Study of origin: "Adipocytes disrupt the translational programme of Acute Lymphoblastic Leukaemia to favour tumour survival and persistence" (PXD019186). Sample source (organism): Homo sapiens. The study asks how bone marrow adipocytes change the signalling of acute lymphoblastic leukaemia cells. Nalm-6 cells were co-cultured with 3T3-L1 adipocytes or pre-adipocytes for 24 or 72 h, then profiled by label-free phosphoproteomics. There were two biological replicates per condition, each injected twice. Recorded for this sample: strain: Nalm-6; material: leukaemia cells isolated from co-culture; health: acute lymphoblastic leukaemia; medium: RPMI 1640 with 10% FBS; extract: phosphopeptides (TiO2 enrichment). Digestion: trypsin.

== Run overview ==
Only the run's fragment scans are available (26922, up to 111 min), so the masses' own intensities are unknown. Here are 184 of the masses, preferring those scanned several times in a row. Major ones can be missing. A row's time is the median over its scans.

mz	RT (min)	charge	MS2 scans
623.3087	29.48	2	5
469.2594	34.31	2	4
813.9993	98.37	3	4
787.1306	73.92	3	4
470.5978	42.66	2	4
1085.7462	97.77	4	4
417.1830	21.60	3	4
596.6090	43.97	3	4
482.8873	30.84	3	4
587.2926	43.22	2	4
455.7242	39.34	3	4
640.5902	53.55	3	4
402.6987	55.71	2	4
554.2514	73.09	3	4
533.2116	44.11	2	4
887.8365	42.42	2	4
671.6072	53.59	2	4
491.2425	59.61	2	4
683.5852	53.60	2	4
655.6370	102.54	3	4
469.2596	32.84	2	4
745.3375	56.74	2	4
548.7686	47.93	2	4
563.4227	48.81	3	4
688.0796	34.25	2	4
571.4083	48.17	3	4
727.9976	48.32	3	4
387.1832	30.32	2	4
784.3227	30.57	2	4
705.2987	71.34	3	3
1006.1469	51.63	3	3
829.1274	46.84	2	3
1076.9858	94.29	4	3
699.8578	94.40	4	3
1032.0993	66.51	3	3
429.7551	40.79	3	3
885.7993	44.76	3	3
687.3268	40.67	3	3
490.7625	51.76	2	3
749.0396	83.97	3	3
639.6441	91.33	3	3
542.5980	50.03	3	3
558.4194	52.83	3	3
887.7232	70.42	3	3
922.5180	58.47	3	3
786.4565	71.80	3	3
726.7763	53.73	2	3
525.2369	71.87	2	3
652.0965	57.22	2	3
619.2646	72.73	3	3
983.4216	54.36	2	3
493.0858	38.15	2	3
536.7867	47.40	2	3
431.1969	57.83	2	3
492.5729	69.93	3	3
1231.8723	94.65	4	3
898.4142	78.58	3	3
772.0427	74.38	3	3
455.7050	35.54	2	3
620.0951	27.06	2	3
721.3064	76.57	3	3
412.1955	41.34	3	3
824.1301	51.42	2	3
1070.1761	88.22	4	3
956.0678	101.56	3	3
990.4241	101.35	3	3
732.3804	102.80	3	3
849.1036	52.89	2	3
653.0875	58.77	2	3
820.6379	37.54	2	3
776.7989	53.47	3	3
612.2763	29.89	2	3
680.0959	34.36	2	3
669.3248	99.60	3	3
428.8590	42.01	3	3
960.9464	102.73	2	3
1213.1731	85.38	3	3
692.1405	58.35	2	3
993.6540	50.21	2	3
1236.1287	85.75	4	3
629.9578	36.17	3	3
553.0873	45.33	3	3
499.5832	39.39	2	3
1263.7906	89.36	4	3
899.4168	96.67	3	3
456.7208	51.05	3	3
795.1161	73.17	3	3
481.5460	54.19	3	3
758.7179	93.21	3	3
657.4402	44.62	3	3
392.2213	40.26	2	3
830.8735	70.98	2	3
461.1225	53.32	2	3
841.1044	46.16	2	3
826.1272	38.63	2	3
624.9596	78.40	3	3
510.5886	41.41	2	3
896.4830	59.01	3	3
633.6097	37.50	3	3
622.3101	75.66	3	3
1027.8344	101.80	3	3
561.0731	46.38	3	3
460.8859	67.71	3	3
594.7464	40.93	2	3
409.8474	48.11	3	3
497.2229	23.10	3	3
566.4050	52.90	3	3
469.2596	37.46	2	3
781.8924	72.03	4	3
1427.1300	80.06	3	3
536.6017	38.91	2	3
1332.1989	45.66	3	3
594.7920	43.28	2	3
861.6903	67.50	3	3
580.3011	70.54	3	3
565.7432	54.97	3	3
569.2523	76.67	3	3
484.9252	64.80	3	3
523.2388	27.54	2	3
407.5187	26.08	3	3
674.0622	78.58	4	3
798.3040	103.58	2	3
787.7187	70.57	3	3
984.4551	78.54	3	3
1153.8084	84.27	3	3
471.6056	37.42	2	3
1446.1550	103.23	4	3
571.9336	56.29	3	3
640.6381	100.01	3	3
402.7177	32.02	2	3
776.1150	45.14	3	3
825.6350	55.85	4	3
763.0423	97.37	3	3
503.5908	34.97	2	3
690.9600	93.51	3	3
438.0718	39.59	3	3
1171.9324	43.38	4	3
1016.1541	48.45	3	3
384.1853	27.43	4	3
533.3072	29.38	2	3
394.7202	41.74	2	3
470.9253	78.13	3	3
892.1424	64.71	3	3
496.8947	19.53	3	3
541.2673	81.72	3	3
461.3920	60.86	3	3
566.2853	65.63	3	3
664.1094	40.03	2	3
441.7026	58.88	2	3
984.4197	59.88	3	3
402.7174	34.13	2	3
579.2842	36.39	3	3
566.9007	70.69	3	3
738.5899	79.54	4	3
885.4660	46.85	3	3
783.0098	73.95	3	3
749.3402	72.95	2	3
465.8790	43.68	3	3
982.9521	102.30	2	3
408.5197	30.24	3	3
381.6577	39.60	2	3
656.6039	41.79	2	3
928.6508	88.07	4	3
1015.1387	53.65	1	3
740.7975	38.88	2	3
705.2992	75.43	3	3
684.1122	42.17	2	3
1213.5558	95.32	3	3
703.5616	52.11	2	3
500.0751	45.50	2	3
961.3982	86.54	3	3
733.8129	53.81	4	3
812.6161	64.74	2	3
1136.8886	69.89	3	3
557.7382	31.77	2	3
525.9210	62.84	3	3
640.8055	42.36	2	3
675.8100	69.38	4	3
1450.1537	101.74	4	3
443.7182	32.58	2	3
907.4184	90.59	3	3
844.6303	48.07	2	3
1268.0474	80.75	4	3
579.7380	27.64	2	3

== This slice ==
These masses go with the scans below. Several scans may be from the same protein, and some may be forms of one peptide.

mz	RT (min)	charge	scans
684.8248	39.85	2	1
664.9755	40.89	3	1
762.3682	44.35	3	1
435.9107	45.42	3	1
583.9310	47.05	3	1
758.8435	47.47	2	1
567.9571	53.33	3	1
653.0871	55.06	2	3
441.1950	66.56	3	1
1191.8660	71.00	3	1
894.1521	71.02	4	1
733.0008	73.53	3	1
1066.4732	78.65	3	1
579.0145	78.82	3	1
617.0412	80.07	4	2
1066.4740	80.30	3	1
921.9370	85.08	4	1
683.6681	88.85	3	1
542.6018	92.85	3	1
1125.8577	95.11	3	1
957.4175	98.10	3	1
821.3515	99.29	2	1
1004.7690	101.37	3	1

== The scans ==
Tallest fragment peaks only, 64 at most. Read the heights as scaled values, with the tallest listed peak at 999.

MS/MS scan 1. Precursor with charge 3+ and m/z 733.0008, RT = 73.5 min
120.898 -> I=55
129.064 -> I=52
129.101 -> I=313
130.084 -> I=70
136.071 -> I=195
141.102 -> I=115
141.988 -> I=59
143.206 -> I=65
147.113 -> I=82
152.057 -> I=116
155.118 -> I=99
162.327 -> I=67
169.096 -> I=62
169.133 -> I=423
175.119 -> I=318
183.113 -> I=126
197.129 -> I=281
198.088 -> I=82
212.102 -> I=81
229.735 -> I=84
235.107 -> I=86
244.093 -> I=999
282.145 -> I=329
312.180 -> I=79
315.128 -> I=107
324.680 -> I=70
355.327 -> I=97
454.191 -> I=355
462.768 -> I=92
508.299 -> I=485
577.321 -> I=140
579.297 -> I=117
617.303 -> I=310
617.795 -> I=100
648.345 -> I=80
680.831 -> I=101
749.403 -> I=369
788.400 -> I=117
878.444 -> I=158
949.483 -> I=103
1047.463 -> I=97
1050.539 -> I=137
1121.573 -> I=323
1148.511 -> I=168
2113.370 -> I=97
Interpretation: [Gln->pyro-Glu]-QVAGDAPVEQATAETAS[Phospho]PVHR
ID confidence: 99%
Fragment assignments:
- y1+ +R, 175.119
- y2+ +H, 312.180
- y4+ +PV, 508.299
- y9+, 1047.463
- y10+ +T, 1148.511
- b3+ +[Gln->pyro-Glu]-QVA, 282.145
- b5+ +GD, 454.191
- y5-H3PO4+, 577.321
- y6-H3PO4++, 324.680
- y7-H3PO4+, 749.403
- y8-H3PO4+, 878.444
- y9-H3PO4+, 949.483
- y10-H3PO4+, 1050.539
- y11-H3PO4+, 1121.573
- a2+, 183.113
- internal AP-CO, 141.102
- internal AP, 169.096
- internal PV-CO, 169.133
- internal PV, 197.129
- internal AGD, 244.093
- internal AGDA, 315.128

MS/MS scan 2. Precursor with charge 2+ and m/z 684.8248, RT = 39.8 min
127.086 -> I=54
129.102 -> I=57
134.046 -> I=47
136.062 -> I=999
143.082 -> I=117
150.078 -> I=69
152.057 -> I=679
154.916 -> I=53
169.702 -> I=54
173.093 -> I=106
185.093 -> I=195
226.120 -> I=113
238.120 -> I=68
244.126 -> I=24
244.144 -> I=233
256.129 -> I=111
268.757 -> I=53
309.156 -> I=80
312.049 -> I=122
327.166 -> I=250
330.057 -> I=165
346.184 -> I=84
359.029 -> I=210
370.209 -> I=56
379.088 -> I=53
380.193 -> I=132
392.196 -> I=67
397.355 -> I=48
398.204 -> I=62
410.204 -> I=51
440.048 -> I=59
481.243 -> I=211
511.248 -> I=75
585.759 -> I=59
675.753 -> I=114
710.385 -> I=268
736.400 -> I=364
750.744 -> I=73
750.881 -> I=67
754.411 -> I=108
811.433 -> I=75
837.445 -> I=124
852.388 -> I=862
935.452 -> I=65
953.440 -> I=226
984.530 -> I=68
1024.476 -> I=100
Interpretation: AATTATPAATTS[Phospho]PK
ID confidence: 60%
Alternative assignments: AATTATPAATT[Phospho]SPK (15%); AATTATPAAT[Phospho]TSPK (15%)
Fragment assignments, taking the likeliest candidate:
- y8+, 852.388
- y9+ +T, 953.440
- y10+ +A, 1024.476
- b2+ +AA, 143.082
- b3+ +T, 244.126
- y1-H2O+, 129.102
- y8-H3PO4+, 754.411
- b3-H2O+, 226.120
- b4-H2O+, 327.166
- b5-H2O+, 398.204

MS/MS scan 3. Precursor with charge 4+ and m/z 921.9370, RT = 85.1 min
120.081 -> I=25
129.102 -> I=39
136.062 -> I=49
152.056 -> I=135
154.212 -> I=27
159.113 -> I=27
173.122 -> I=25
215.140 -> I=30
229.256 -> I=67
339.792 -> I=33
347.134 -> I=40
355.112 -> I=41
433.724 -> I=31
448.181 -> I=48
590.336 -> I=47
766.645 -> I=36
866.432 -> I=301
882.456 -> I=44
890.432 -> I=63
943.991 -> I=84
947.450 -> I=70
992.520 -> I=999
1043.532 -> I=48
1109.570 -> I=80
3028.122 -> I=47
Interpretation: ITSVSTGNLC[Carbamidomethyl]TEEQT[Phospho]PPPRPEAYPIPTQTYTR
ID confidence: 20%
Alternative assignments: ITS[Phospho]VSTGNLC[Carbamidomethyl]TEEQTPPPRPEAYPIPTQTYTR (15%); ITSVS[Phospho]TGNLC[Carbamidomethyl]TEEQTPPPRPEAYPIPTQTYTR (10%); ITSVST[Phospho]GNLC[Carbamidomethyl]TEEQTPPPRPEAYPIPTQTYTR (5%)
Fragment assignments, taking the likeliest candidate:
- y7+, 866.432
- y7++, 433.724
- y16++, 943.991
- y17++ +P, 992.520
- b2+ +IT, 215.140

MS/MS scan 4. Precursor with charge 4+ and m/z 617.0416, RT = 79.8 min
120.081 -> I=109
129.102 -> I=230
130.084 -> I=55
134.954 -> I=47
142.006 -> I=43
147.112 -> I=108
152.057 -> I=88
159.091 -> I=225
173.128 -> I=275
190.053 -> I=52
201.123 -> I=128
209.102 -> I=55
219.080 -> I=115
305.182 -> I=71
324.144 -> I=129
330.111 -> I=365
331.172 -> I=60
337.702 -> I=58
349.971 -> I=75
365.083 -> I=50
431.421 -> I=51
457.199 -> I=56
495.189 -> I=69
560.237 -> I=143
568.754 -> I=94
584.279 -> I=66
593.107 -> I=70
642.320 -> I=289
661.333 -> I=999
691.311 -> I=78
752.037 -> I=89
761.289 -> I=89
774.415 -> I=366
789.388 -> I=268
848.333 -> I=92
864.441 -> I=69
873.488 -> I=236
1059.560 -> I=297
Interpretation: LSSESHHGGS[Phospho]PIHWVLPAGMSAK
ID confidence: 60%
Alternative assignments: LSS[Phospho]ESHHGGSPIHWVLPAGMSAK (15%); LSSES[Phospho]HHGGSPIHWVLPAGMSAK (15%)
Fragment assignments, taking the likeliest candidate:
- y1+ +K, 147.112
- y3+ +SA, 305.182
- y7+, 661.333
- y7++, 331.172
- y8+ +L, 774.415
- y9+ +V, 873.488
- y10+ +W, 1059.560
- b2+ +LS, 201.123
- y1-H2O+, 129.102
- y1-NH3+, 130.084
- a2+, 173.128
- internal MS, 219.080
- internal HW, 324.144
- immonium W, 159.091

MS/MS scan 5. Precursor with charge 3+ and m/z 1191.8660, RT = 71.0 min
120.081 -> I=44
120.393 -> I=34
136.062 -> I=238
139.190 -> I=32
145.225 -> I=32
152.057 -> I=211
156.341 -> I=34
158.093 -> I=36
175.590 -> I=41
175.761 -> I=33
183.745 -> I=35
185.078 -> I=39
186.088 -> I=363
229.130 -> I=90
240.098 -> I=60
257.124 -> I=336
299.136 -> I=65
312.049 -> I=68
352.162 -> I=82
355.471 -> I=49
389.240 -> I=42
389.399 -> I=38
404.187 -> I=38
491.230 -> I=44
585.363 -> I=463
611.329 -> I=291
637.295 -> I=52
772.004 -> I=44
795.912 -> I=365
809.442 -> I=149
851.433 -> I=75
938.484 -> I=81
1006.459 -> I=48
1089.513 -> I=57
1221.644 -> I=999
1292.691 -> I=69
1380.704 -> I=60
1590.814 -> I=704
Interpretation: NAAFGQSGGAGSDSNS[Phospho]PGNVQPNSAPSVESHPVLEK
ID confidence: 55%
Alternative assignments: NAAFGQS[Phospho]GGAGSDSNSPGNVQPNSAPSVESHPVLEK (10%); NAAFGQSGGAGS[Phospho]DSNSPGNVQPNSAPSVESHPVLEK (10%); NAAFGQSGGAGSDS[Phospho]NSPGNVQPNSAPSVESHPVLEK (10%)
Fragment assignments, taking the likeliest candidate:
- y3+ +LEK, 389.240
- y5+ +PV, 585.363
- y7+ +SH, 809.442
- y8+ +E, 938.484
- y11+ +PSV, 1221.644
- y11++, 611.329
- y12+ +A, 1292.691
- y15+ +PNS, 1590.814
- y15++, 795.912
- b2+ +NA, 186.088
- b3+ +A, 257.124
- b4+ +F, 404.187
- y16-NH3++, 851.433
- b3-NH3+, 240.098
- a2+, 158.093
- a3+, 229.130
- internal PNS, 299.136
- internal PSVESH, 637.295
- immonium F, 120.081

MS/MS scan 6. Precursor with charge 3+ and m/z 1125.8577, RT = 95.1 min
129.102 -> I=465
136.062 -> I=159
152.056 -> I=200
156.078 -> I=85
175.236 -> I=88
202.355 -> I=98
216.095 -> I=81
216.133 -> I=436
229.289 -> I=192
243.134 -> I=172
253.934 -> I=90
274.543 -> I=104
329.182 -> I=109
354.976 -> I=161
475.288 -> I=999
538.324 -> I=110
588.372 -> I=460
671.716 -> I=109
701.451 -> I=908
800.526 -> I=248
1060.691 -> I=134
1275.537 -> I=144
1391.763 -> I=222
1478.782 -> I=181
Interpretation: LESKPSNGDSSSINQS[Phospho]ADSGGTDNFVLISQLK
ID confidence: 10%
Alternative assignments: LESKPS[Phospho]NGDSSSINQSADSGGTDNFVLISQLK (10%); LESKPSNGDS[Phospho]SSINQSADSGGTDNFVLISQLK (10%); LESKPSNGDSS[Phospho]SINQSADSGGTDNFVLISQLK (10%)
Fragment assignments, taking the likeliest candidate:
- y4+, 475.288
- y5+ +I, 588.372
- y6+ +L, 701.451
- y7+ +V, 800.526
- y13+, 1391.763
- y14+ +S, 1478.782
- b2+ +LE, 243.134
- y1-H2O+, 129.102
- internal SK, 216.133
- internal ISQ, 329.182

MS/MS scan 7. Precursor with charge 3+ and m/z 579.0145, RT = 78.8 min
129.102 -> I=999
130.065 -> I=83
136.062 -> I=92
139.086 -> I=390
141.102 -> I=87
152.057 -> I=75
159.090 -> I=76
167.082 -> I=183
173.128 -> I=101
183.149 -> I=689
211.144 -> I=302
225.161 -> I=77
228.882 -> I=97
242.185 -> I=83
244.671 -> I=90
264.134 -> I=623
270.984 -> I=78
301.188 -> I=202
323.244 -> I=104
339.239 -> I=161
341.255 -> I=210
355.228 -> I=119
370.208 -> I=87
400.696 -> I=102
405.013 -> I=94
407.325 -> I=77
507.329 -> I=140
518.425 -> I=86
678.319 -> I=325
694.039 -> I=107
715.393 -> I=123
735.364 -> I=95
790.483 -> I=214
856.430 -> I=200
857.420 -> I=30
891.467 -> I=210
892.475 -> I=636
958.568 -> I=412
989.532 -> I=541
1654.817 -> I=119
Interpretation: KLVPIKPAPLPLS[Phospho]PGK
ID confidence: 90%
Fragment assignments:
- y3+ +PGK, 301.188
- y6+ +PLS[Phospho], 678.319
- b2+ +KL, 242.185
- b3+ +V, 341.255
- y1-H2O+, 129.102
- y4-H3PO4+, 370.208
- y8-H3PO4+, 790.483
- y10-H3PO4+, 958.568
- b2-NH3+, 225.161
- b3-H2O+, 323.244
- b4-NH3++, 211.144
- internal PIK, 339.239
- internal PIKPA, 507.329

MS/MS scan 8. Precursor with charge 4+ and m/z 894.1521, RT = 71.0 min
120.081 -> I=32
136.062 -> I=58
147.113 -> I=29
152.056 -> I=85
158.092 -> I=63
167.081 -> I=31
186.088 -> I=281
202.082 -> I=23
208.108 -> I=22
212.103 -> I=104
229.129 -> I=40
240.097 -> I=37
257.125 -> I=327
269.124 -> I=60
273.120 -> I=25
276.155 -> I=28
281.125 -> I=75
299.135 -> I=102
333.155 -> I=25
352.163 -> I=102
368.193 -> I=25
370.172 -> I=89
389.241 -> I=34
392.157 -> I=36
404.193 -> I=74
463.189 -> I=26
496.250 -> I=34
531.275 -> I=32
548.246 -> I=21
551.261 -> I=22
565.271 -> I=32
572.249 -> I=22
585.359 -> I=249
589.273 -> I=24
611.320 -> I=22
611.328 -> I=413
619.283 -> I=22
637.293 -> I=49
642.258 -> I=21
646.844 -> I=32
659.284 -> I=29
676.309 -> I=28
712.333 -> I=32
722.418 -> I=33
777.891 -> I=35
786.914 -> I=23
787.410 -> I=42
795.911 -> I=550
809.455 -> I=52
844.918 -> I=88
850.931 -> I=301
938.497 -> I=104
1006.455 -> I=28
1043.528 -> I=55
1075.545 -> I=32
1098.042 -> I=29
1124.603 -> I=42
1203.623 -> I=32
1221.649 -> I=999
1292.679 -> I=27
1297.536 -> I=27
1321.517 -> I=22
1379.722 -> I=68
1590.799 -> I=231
Interpretation: NAAFGQSGGAGSDSNS[Phospho]PGNVQPNSAPSVESHPVLEK
ID confidence: 70%
Alternative assignments: NAAFGQSGGAGSDS[Phospho]NSPGNVQPNSAPSVESHPVLEK (15%); NAAFGQSGGAGS[Phospho]DSNSPGNVQPNSAPSVESHPVLEK (15%)
Fragment assignments, taking the likeliest candidate:
- y1+ +K, 147.113
- y2+ +E, 276.155
- y3+ +L, 389.241
- y5+ +PV, 585.359
- y6+ +H, 722.418
- y7+ +S, 809.455
- y8+ +E, 938.497
- y10+ +SV, 1124.603
- y11+ +P, 1221.649
- y11++, 611.328
- y12+ +A, 1292.679
- y12++, 646.844
- y13+ +S, 1379.722
- y15+ +PN, 1590.799
- y15++, 795.911
- y20++, 1043.528
- b2+ +NA, 186.088
- b3+ +A, 257.125
- b4+ +F, 404.193
- b6+ +GQ, 589.273
- b7+ +S, 676.309
- y11-H2O+, 1203.623
- y15-H2O++, 786.914
- y15-NH3++, 787.410
- y16-H2O++, 850.931
- b3-NH3+, 240.097
- b6-NH3+, 572.249
- b7-NH3+, 659.284
- a2+, 158.092
- a3+, 229.129
- internal SN, 202.082
- internal PN, 212.103
- internal PGN, 269.124
- internal GQS, 273.120
- internal PNS-H2O, 281.125
- internal PNS, 299.135
- internal FGQ, 333.155
- internal PGNV, 368.193
- internal PNSA, 370.172
- internal PGNVQ, 496.250
- internal PSVESH, 637.293
- immonium F, 120.081

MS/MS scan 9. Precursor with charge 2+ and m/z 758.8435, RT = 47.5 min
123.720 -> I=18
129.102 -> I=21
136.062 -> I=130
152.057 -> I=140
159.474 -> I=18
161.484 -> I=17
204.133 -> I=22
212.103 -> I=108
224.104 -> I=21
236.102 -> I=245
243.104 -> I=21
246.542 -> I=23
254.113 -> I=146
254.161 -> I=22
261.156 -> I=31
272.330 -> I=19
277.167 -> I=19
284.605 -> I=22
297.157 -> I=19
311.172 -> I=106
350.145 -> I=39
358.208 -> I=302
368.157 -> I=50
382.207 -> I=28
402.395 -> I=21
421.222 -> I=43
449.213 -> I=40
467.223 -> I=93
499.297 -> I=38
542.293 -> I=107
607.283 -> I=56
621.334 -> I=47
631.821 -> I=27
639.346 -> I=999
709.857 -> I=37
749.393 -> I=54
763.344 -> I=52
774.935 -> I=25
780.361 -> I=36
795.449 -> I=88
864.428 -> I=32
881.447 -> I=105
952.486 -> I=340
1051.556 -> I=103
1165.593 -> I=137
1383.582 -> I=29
Interpretation: SS[Phospho]PNVANQPPSPGGK
ID confidence: 85%
Alternative assignments: S[Phospho]SPNVANQPPSPGGK (15%)
Fragment assignments, taking the likeliest candidate:
- y2+ +GK, 204.133
- y3+ +G, 261.156
- y4+ +P, 358.208
- y6+ +PS, 542.293
- y7+ +P, 639.346
- y9+ +NQ, 881.447
- y10+ +A, 952.486
- y11+ +V, 1051.556
- y12+ +N, 1165.593
- y13++ +P, 631.821
- y1-H2O+, 129.102
- y7-H2O+, 621.334
- y7-H2O++, 311.172
- y8-H2O+, 749.393
- y9-NH3+, 864.428
- b3-H3PO4+, 254.113
- b4-H3PO4+, 368.157
- b5-H3PO4+, 467.223
- b8-H3PO4+, 780.361
- parent-H3PO4++, 709.857
- internal PN, 212.103
- internal PNVA, 382.207

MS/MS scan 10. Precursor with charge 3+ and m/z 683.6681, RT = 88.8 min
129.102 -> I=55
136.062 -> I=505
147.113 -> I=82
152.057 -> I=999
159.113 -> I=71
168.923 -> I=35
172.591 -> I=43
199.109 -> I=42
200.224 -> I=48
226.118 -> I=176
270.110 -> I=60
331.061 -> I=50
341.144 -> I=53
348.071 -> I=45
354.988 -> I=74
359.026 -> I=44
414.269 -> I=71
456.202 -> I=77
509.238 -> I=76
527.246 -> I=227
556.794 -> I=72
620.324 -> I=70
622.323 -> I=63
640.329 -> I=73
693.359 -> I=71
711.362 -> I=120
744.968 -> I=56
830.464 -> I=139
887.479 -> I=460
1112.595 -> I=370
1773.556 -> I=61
Interpretation: S[Phospho]VSEAALAQPQGPLGTDSLK
ID confidence: 60%
Alternative assignments: SVS[Phospho]EAALAQPQGPLGTDSLK (30%)
Fragment assignments, taking the likeliest candidate:
- y1+ +K, 147.113
- y6+, 620.324
- y8+ +PL, 830.464
- y9+ +G, 887.479
- y11+ +PQ, 1112.595
- y11++, 556.794
- y1-H2O+, 129.102
- b5-H3PO4+, 456.202
- b6-H3PO4+, 527.246
- b7-H3PO4+, 640.329
- b8-H3PO4+, 711.362

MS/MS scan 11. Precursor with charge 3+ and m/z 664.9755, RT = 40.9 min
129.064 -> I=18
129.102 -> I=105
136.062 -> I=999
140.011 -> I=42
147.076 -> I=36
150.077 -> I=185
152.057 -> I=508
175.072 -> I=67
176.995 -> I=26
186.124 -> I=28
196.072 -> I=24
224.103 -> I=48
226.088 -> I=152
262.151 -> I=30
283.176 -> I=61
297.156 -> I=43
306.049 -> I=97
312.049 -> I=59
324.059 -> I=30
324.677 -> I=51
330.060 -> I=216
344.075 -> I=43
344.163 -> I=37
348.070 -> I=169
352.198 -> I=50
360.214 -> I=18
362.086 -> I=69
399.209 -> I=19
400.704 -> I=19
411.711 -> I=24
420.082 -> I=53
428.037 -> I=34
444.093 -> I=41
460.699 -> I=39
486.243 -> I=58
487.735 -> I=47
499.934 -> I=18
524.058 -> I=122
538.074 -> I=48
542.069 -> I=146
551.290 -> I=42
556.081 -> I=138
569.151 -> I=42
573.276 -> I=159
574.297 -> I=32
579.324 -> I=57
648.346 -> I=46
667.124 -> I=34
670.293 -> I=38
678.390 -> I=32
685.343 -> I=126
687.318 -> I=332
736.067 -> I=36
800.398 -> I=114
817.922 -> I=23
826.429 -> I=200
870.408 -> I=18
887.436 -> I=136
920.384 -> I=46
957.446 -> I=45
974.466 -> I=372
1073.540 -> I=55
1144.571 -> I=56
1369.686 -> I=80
Interpretation: SSS[Phospho]PGKPQAVSSLNSSHSR
ID confidence: 95%
Fragment assignments:
- y2+ +SR, 262.151
- y3+ +H, 399.209
- y4+ +S, 486.243
- y5+ +S, 573.276
- y6+ +N, 687.318
- y6++, 344.163
- y7+ +L, 800.398
- y7++, 400.704
- y8+ +S, 887.436
- y9+ +S, 974.466
- y9++, 487.735
- y10+ +V, 1073.540
- y11+ +A, 1144.571
- y13+ +PQ, 1369.686
- y13++, 685.343
- y16++ +PGK, 826.429
- y16+++, 551.290
- b2+ +SS, 175.072
- b9+, 920.384
- b9++, 460.699
- y6-NH3+, 670.293
- y8-NH3+, 870.408
- y9-NH3+, 957.446
- y16-NH3++, 817.922
- b3-H2O+, 324.059
- b9-H3PO4++, 411.711
- a2+, 147.076
- internal PGK, 283.176
- internal PQA, 297.156
- internal PGKPQA, 579.324

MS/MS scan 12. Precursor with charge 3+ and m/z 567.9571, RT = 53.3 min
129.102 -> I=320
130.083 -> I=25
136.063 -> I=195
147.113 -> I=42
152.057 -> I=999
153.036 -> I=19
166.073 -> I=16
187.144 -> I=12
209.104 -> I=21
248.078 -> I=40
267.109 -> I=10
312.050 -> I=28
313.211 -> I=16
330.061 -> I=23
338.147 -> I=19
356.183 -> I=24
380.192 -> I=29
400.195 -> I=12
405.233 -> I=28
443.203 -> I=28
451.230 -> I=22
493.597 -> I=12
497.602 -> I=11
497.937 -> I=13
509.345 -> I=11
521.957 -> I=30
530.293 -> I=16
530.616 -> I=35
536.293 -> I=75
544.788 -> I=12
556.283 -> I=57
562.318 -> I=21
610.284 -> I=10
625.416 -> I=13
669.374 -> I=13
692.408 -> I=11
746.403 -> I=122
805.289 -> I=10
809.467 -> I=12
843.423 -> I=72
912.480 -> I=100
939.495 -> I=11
Interpretation: IKIEHAPS[Phospho]PSSGGTLK
ID confidence: 90%
Fragment assignments:
- y1+ +K, 147.113
- y6+, 562.318
- y8+ +PS, 746.403
- b6+, 692.408
- y1-H2O+, 129.102
- y10-H3PO4+, 912.480

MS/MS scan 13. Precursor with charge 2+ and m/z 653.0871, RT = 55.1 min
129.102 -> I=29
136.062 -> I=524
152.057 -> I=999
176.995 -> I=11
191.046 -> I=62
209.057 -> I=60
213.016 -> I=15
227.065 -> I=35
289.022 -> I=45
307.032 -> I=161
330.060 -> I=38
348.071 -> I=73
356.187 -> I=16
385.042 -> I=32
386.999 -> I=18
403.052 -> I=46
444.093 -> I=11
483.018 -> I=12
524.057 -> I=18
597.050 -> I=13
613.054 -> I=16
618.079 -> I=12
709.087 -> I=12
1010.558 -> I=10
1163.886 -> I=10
Interpretation: unknown

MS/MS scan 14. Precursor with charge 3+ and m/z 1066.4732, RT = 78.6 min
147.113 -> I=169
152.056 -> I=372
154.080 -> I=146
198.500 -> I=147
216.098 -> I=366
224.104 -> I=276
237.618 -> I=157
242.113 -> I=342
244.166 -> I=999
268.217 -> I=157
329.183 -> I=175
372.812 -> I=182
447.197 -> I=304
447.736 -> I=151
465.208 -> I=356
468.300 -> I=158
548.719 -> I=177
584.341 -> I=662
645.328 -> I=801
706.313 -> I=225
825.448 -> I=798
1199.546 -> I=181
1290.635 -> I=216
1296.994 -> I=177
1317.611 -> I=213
Interpretation: TNLTS[Phospho]QSSTTNLPGSPGSPGSPGS[Phospho]PGSPGSVPK
ID confidence: 15%
Alternative assignments: TNLTSQSSTTNLPGSPGSPGS[Phospho]PGS[Phospho]PGSPGSVPK (15%); TNLTS[Phospho]QSSTTNLPGSPGSPGS[Phospho]PGSPGSPGSVPK (10%); TNLTSQSSTTNLPGSPGS[Phospho]PGSPGS[Phospho]PGSPGSVPK (5%)
Fragment assignments, taking the likeliest candidate:
- y1+ +K, 147.113
- y2+ +P, 244.166
- y6+, 584.341
- y9+ +PGS, 825.448
- b2+ +TN, 216.098
- b3+ +L, 329.183
- y10-H3PO4++, 447.736
- y15-H3PO4++, 645.328
- internal PGS-H2O, 224.104
- internal PGS, 242.113

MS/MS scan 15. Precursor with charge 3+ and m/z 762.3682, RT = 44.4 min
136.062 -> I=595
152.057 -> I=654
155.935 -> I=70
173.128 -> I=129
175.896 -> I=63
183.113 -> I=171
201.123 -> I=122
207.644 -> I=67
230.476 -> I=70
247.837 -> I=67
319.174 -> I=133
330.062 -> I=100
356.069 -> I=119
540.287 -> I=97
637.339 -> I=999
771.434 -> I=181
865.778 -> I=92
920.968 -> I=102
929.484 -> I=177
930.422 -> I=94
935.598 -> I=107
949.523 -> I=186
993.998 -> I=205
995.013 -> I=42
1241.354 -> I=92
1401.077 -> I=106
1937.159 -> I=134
Interpretation: VTEN[Deamidated]GGS[Phospho]PQGIKSPSKPPGPNR
ID confidence: 90%
Fragment assignments:
- y5+, 540.287
- y6+ +P, 637.339
- y6++, 319.174
- y9+ +PSK, 949.523
- y18++, 920.968
- b2+ +VT, 201.123
- y15-H2O++, 771.434
- y19-H3PO4++, 929.484
- y20-H3PO4++, 993.998
- b2-H2O+, 183.113
- a2+, 173.128

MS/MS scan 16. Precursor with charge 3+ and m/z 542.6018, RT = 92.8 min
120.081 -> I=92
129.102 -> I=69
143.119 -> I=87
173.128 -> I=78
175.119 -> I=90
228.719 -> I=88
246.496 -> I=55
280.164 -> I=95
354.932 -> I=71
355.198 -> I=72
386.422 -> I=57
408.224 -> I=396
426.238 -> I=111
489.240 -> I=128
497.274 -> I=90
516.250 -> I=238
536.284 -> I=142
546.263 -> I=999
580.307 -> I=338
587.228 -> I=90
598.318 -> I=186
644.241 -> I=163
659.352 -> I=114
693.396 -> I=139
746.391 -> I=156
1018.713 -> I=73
Interpretation: PGLSAATLASLGGTSS[Phospho]R
ID confidence: 40%
Alternative assignments: PGLSAATLASLGGTS[Phospho]SR (35%); PGLSAATLASLGGT[Phospho]SSR (20%)
Fragment assignments, taking the likeliest candidate:
- y1+ +R, 175.119
- y5+, 587.228
- y6+ +G, 644.241
- b4+, 355.198
- b5+ +A, 426.238
- b6+ +A, 497.274
- b7+ +T, 598.318
- y5-H3PO4+, 489.240
- y6-H3PO4+, 546.263
- y7-H3PO4+, 659.352
- y8-H3PO4+, 746.391
- b5-H2O+, 408.224
- b7-H2O+, 580.307
- b8-H2O+, 693.396

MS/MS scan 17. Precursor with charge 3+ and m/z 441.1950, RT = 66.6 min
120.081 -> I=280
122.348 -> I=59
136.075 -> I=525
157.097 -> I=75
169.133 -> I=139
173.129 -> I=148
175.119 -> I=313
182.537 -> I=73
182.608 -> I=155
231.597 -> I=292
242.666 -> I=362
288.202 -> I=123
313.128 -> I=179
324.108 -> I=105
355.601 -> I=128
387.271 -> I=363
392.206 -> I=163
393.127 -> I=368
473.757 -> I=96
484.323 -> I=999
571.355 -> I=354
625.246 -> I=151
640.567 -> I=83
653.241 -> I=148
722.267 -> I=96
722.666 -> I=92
Interpretation: S[Phospho]RS[Phospho]PYSPVLR
ID confidence: 98%
Fragment assignments:
- y1+ +R, 175.119
- y2+ +L, 288.202
- y3+ +V, 387.271
- y4+ +P, 484.323
- y4++, 242.666
- y5+ +S, 571.355
- b2+ +S[Phospho]R, 324.108
- b3-H3PO4+, 393.127
- b5-H3PO4+, 653.241
- immonium Y, 136.075

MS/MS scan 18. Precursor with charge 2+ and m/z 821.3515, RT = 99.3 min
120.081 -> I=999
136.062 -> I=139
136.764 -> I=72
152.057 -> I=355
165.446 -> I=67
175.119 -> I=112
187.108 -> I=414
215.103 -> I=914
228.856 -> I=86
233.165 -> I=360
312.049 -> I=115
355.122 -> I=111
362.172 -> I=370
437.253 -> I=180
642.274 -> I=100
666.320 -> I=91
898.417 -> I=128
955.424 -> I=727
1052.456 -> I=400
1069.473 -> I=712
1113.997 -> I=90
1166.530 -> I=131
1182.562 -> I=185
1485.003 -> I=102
Interpretation: DVFLNGS[Phospho]YNDYVR
ID confidence: 99%
Fragment assignments:
- y1+ +R, 175.119
- y3+ +YV, 437.253
- y5+ +ND, 666.320
- b2+ +DV, 215.103
- b3+ +F, 362.172
- y7-H3PO4+, 898.417
- y8-H3PO4+, 955.424
- y9-H3PO4+, 1069.473
- y10-H3PO4+, 1182.562
- a2+, 187.108
- immonium F, 120.081

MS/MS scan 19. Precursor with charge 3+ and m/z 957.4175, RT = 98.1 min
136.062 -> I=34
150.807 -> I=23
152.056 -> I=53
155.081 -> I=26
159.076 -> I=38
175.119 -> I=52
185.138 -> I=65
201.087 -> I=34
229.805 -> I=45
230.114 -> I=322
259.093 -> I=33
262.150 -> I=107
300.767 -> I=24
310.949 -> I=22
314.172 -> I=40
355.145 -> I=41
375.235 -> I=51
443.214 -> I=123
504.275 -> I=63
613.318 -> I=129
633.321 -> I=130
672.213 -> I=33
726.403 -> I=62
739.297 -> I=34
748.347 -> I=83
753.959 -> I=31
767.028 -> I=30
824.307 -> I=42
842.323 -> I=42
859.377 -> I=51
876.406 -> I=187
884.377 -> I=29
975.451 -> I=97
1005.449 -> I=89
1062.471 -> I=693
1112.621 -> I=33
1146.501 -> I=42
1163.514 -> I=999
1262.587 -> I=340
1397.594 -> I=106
Interpretation: IAEEIGIEGS[Phospho]DDDALVTGEQDEELSR
ID confidence: 99%
Fragment assignments:
- y1+ +R, 175.119
- y2+ +S, 262.150
- y3+ +L, 375.235
- y4+ +E, 504.275
- y5+ +E, 633.321
- y6+ +D, 748.347
- y7+ +Q, 876.406
- y8+ +E, 1005.449
- y9+ +G, 1062.471
- y10+ +T, 1163.514
- y11+ +V, 1262.587
- b3+ +IAE, 314.172
- b4+ +E, 443.214
- b6+ +IG, 613.318
- b7+ +I, 726.403
- y7-NH3+, 859.377
- y10-NH3+, 1146.501
- internal TG, 159.076
- internal AE, 201.087
- internal EE, 259.093

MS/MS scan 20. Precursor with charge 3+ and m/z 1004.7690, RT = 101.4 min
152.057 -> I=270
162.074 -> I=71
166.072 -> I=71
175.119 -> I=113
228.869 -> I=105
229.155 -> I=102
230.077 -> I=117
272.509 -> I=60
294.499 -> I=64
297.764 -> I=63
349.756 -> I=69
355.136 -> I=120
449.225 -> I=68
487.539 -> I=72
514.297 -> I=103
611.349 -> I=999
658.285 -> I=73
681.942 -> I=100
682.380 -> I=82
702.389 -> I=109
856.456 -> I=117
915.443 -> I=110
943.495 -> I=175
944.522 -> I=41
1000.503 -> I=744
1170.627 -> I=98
Interpretation: DNFGSSSFSSAPYVS[Phospho]NDGLGSSSAPPLER
ID confidence: 15%
Alternative assignments: DNFGSSSFSS[Phospho]APYVSNDGLGSSSAPPLER (15%); DNFGS[Phospho]SSFSSAPYVSNDGLGSSSAPPLER (15%); DNFGSS[Phospho]SFSSAPYVSNDGLGSSSAPPLER (10%)
Fragment assignments, taking the likeliest candidate:
- y1+ +R, 175.119
- y4+ +PLE, 514.297
- y5+ +P, 611.349
- y8+ +SSA, 856.456
- y10+ +GS, 1000.503
- b2+ +DN, 230.077

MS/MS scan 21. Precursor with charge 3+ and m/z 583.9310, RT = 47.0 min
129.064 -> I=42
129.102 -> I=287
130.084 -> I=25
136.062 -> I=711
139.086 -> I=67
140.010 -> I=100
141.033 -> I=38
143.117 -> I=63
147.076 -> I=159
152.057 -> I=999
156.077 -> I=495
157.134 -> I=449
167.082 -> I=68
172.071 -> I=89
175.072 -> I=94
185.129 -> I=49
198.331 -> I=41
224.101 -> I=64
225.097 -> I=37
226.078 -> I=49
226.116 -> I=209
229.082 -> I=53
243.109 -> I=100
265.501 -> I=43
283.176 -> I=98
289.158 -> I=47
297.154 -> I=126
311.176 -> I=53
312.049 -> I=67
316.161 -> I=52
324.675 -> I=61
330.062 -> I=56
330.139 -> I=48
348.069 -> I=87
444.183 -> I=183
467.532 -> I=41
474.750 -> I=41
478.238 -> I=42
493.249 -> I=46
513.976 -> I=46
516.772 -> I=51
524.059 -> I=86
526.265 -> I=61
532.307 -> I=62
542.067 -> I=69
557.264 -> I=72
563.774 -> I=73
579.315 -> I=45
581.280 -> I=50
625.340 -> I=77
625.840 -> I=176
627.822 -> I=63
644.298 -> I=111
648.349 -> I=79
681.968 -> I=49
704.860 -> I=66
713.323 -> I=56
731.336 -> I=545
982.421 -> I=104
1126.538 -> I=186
Compared with scan 11, this peptide measures about 243.13 Da lighter. Recurring here: that scan's b2+. Moved by the same mass: that scan's y3+ to 156.077 (y1+ here), y4+ to 243.109 (y2+ here), y5+ to 330.139 (y3+ here), y6+ to 444.183 (y4+ here), y7+ to 557.264 (y5+ here).
Interpretation: SSS[Phospho]PGKPQAVSSLNSSH
ID confidence: 90%
Fragment assignments:
- y1+ +H, 156.077
- y2+ +S, 243.109
- y3+ +S, 330.139
- y4+ +N, 444.183
- y5+ +L, 557.264
- y6+ +S, 644.298
- y7+ +S, 731.336
- y11+, 1126.538
- y11++, 563.774
- y12++ +K, 627.822
- y14++ +PG, 704.860
- b2+ +SS, 175.072
- y2-H2O+, 225.097
- y7-H2O+, 713.323
- b6-H3PO4+, 526.265
- a2+, 147.076
- internal PGK, 283.176
- internal PQA, 297.154

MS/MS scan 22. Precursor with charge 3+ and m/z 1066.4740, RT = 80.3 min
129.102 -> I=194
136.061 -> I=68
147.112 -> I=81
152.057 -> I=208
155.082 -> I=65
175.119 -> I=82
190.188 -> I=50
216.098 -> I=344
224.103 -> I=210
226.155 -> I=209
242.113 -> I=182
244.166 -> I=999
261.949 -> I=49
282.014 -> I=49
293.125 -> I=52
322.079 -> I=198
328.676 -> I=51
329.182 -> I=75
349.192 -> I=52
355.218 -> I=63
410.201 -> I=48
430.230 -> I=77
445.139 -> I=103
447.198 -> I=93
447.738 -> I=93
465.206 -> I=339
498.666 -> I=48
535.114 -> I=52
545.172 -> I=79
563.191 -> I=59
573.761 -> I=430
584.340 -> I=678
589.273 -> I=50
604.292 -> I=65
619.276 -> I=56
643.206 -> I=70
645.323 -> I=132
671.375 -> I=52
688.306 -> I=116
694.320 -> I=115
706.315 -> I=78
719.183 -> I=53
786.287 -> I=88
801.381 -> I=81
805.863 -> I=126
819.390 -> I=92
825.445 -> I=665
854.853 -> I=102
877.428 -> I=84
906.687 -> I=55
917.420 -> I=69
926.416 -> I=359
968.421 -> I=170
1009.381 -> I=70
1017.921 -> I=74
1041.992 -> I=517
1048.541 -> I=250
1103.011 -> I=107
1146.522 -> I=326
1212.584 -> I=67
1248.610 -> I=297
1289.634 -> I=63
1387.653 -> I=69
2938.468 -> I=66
Interpretation: TNLTSQSSTTNLPGSPGS[Phospho]PGSPGS[Phospho]PGSPGSVPK
ID confidence: 90%
Fragment assignments:
- y1+ +K, 147.112
- y2+ +P, 244.166
- y6+, 584.340
- y7+ +S, 671.375
- y9+ +PG, 825.445
- y12+ +PGS[Phospho], 1146.522
- y12++, 573.761
- y15++ +PGS, 694.320
- y18++ +PGS[Phospho], 854.853
- b2+ +TN, 216.098
- b3+ +L, 329.182
- b4+ +T, 430.230
- b6+ +SQ, 645.323
- b8+ +SS, 819.390
- b12+, 1248.610
- y1-H2O+, 129.102
- y2-H2O+, 226.155
- y10-H3PO4++, 447.738
- y12-H3PO4+, 1048.541
- y15-H3PO4+, 1289.634
- y18-H3PO4++, 805.863
- y21-H3PO4++, 926.416
- b8-H2O+, 801.381
- internal PG, 155.082
- internal PGS-H2O, 224.103
- internal PGS, 242.113
- internal PGS[Phospho], 322.079
- internal PGSPGS[Phospho], 563.191

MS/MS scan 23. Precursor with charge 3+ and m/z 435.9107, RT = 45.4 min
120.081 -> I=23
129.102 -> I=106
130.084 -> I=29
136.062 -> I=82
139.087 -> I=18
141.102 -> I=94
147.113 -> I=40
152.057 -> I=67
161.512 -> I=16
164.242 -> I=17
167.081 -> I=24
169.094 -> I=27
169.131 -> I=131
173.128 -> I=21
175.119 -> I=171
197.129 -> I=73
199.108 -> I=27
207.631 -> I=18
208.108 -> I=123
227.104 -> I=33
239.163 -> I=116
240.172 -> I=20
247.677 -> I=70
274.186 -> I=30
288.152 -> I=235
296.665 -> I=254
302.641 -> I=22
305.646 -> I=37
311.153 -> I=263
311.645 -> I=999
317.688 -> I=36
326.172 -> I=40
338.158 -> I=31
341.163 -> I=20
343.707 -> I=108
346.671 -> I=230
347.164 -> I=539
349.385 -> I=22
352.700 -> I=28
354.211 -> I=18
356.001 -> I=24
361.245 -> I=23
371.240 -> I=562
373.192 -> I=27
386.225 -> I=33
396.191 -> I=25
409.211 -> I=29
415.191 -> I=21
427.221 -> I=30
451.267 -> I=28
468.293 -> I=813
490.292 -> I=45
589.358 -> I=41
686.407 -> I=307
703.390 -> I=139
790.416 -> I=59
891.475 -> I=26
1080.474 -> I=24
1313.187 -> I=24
Interpretation: KKS[Phospho]PVPVETLK
ID confidence: 90%
Fragment assignments:
- y1+ +K, 147.113
- y3+ +TL, 361.245
- y4+ +E, 490.292
- y5+ +V, 589.358
- y6+ +P, 686.407
- y6++, 343.707
- b2++ +KK, 129.102
- y1-NH3+, 130.084
- b2-NH3+, 240.172

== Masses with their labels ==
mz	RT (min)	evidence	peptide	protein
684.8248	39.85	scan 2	AATTATPAATTS[Phospho]PK (site uncertain)	RREB1
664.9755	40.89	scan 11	SSS[Phospho]PGKPQAVSSLNSSHSR	AFF4
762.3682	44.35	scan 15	VTEN[Deamidated]GGS[Phospho]PQGIKSPSKPPGPNR	RREB1
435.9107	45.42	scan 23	KKS[Phospho]PVPVETLK	LRRFIP1
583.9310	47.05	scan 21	SSS[Phospho]PGKPQAVSSLNSSH	AFF4
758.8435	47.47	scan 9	SS[Phospho]PNVANQPPSPGGK (site uncertain)	AFDN
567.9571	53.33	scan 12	IKIEHAPS[Phospho]PSSGGTLK	CDK13
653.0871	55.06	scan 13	not assigned	-
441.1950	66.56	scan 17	S[Phospho]RS[Phospho]PYSPVLR	CDK13
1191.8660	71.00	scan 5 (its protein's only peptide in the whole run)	NAAFGQSGGAGSDSNS[Phospho]PGNVQPNSAPSVESHPVLEK (site uncertain)	YTHDF1 (rests on one peptide)
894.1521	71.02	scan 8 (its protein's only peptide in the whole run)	NAAFGQSGGAGSDSNS[Phospho]PGNVQPNSAPSVESHPVLEK (site uncertain)	YTHDF1 (rests on one peptide)
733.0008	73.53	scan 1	[Gln->pyro-Glu]-QVAGDAPVEQATAETAS[Phospho]PVHR	RREB1
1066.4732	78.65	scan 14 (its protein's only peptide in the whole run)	TNLTS[Phospho]QSSTTNLPGSPGSPGSPGS[Phospho]PGSPGSVPK (only a guess)	PPP4R3A, if the peptide is right (rests on one peptide)
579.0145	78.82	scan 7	KLVPIKPAPLPLS[Phospho]PGK	SP2
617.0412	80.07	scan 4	LSSESHHGGS[Phospho]PIHWVLPAGMSAK (site uncertain)	YTHDC1
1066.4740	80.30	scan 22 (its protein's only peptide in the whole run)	TNLTSQSSTTNLPGSPGS[Phospho]PGSPGS[Phospho]PGSPGSVPK	PPP4R3A (rests on one peptide)
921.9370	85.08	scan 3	ITSVSTGNLC[Carbamidomethyl]TEEQT[Phospho]PPPRPEAYPIPTQTYTR (only a guess)	AFDN, if the peptide is right
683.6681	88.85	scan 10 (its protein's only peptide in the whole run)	S[Phospho]VSEAALAQPQGPLGTDSLK (site uncertain)	LIPE (rests on one peptide)
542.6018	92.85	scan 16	PGLSAATLASLGGTSS[Phospho]R (site uncertain)	LRRFIP1
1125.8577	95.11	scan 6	LESKPSNGDSSSINQS[Phospho]ADSGGTDNFVLISQLK (only a guess)	FAM76B, if the peptide is right
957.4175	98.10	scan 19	IAEEIGIEGS[Phospho]DDDALVTGEQDEELSR	PAXBP1
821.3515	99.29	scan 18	DVFLNGS[Phospho]YNDYVR	YTHDC1
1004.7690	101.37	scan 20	DNFGSSSFSSAPYVS[Phospho]NDGLGSSSAPPLER (only a guess)	CDK13, if the peptide is right

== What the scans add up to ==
- Scans 1, 2 and 15: 3 peptides of Ras-responsive element-binding protein 1 (RREB1, Q92766). These scans cover residues 30-51, 1111-1124 and 1304-1324 of its 1687 residues.
- Scans 4 and 18: 2 peptides of YTH domain-containing protein 1 (YTHDC1, Q96MU7). These scans cover residues 415-437 and 582-594 of its 727 residues.
- Scans 11 and 21: 2 peptides of AF4/FMR2 family member 4 (AFF4, Q9UHB7). These scans cover residues 178-196 of its 1163 residues.
- Scans 12 and 17: 2 peptides of Cyclin-dependent kinase 13 (CDK13, Q14004). These scans cover residues 395-404 and 518-533 of its 1512 residues. Scan 20 may belong here too.
- Scans 16 and 23: 2 peptides of Leucine-rich repeat flightless-interacting protein 1 (LRRFIP1, Q32MZ4). These scans cover residues 101-117 and 579-589 of its 808 residues.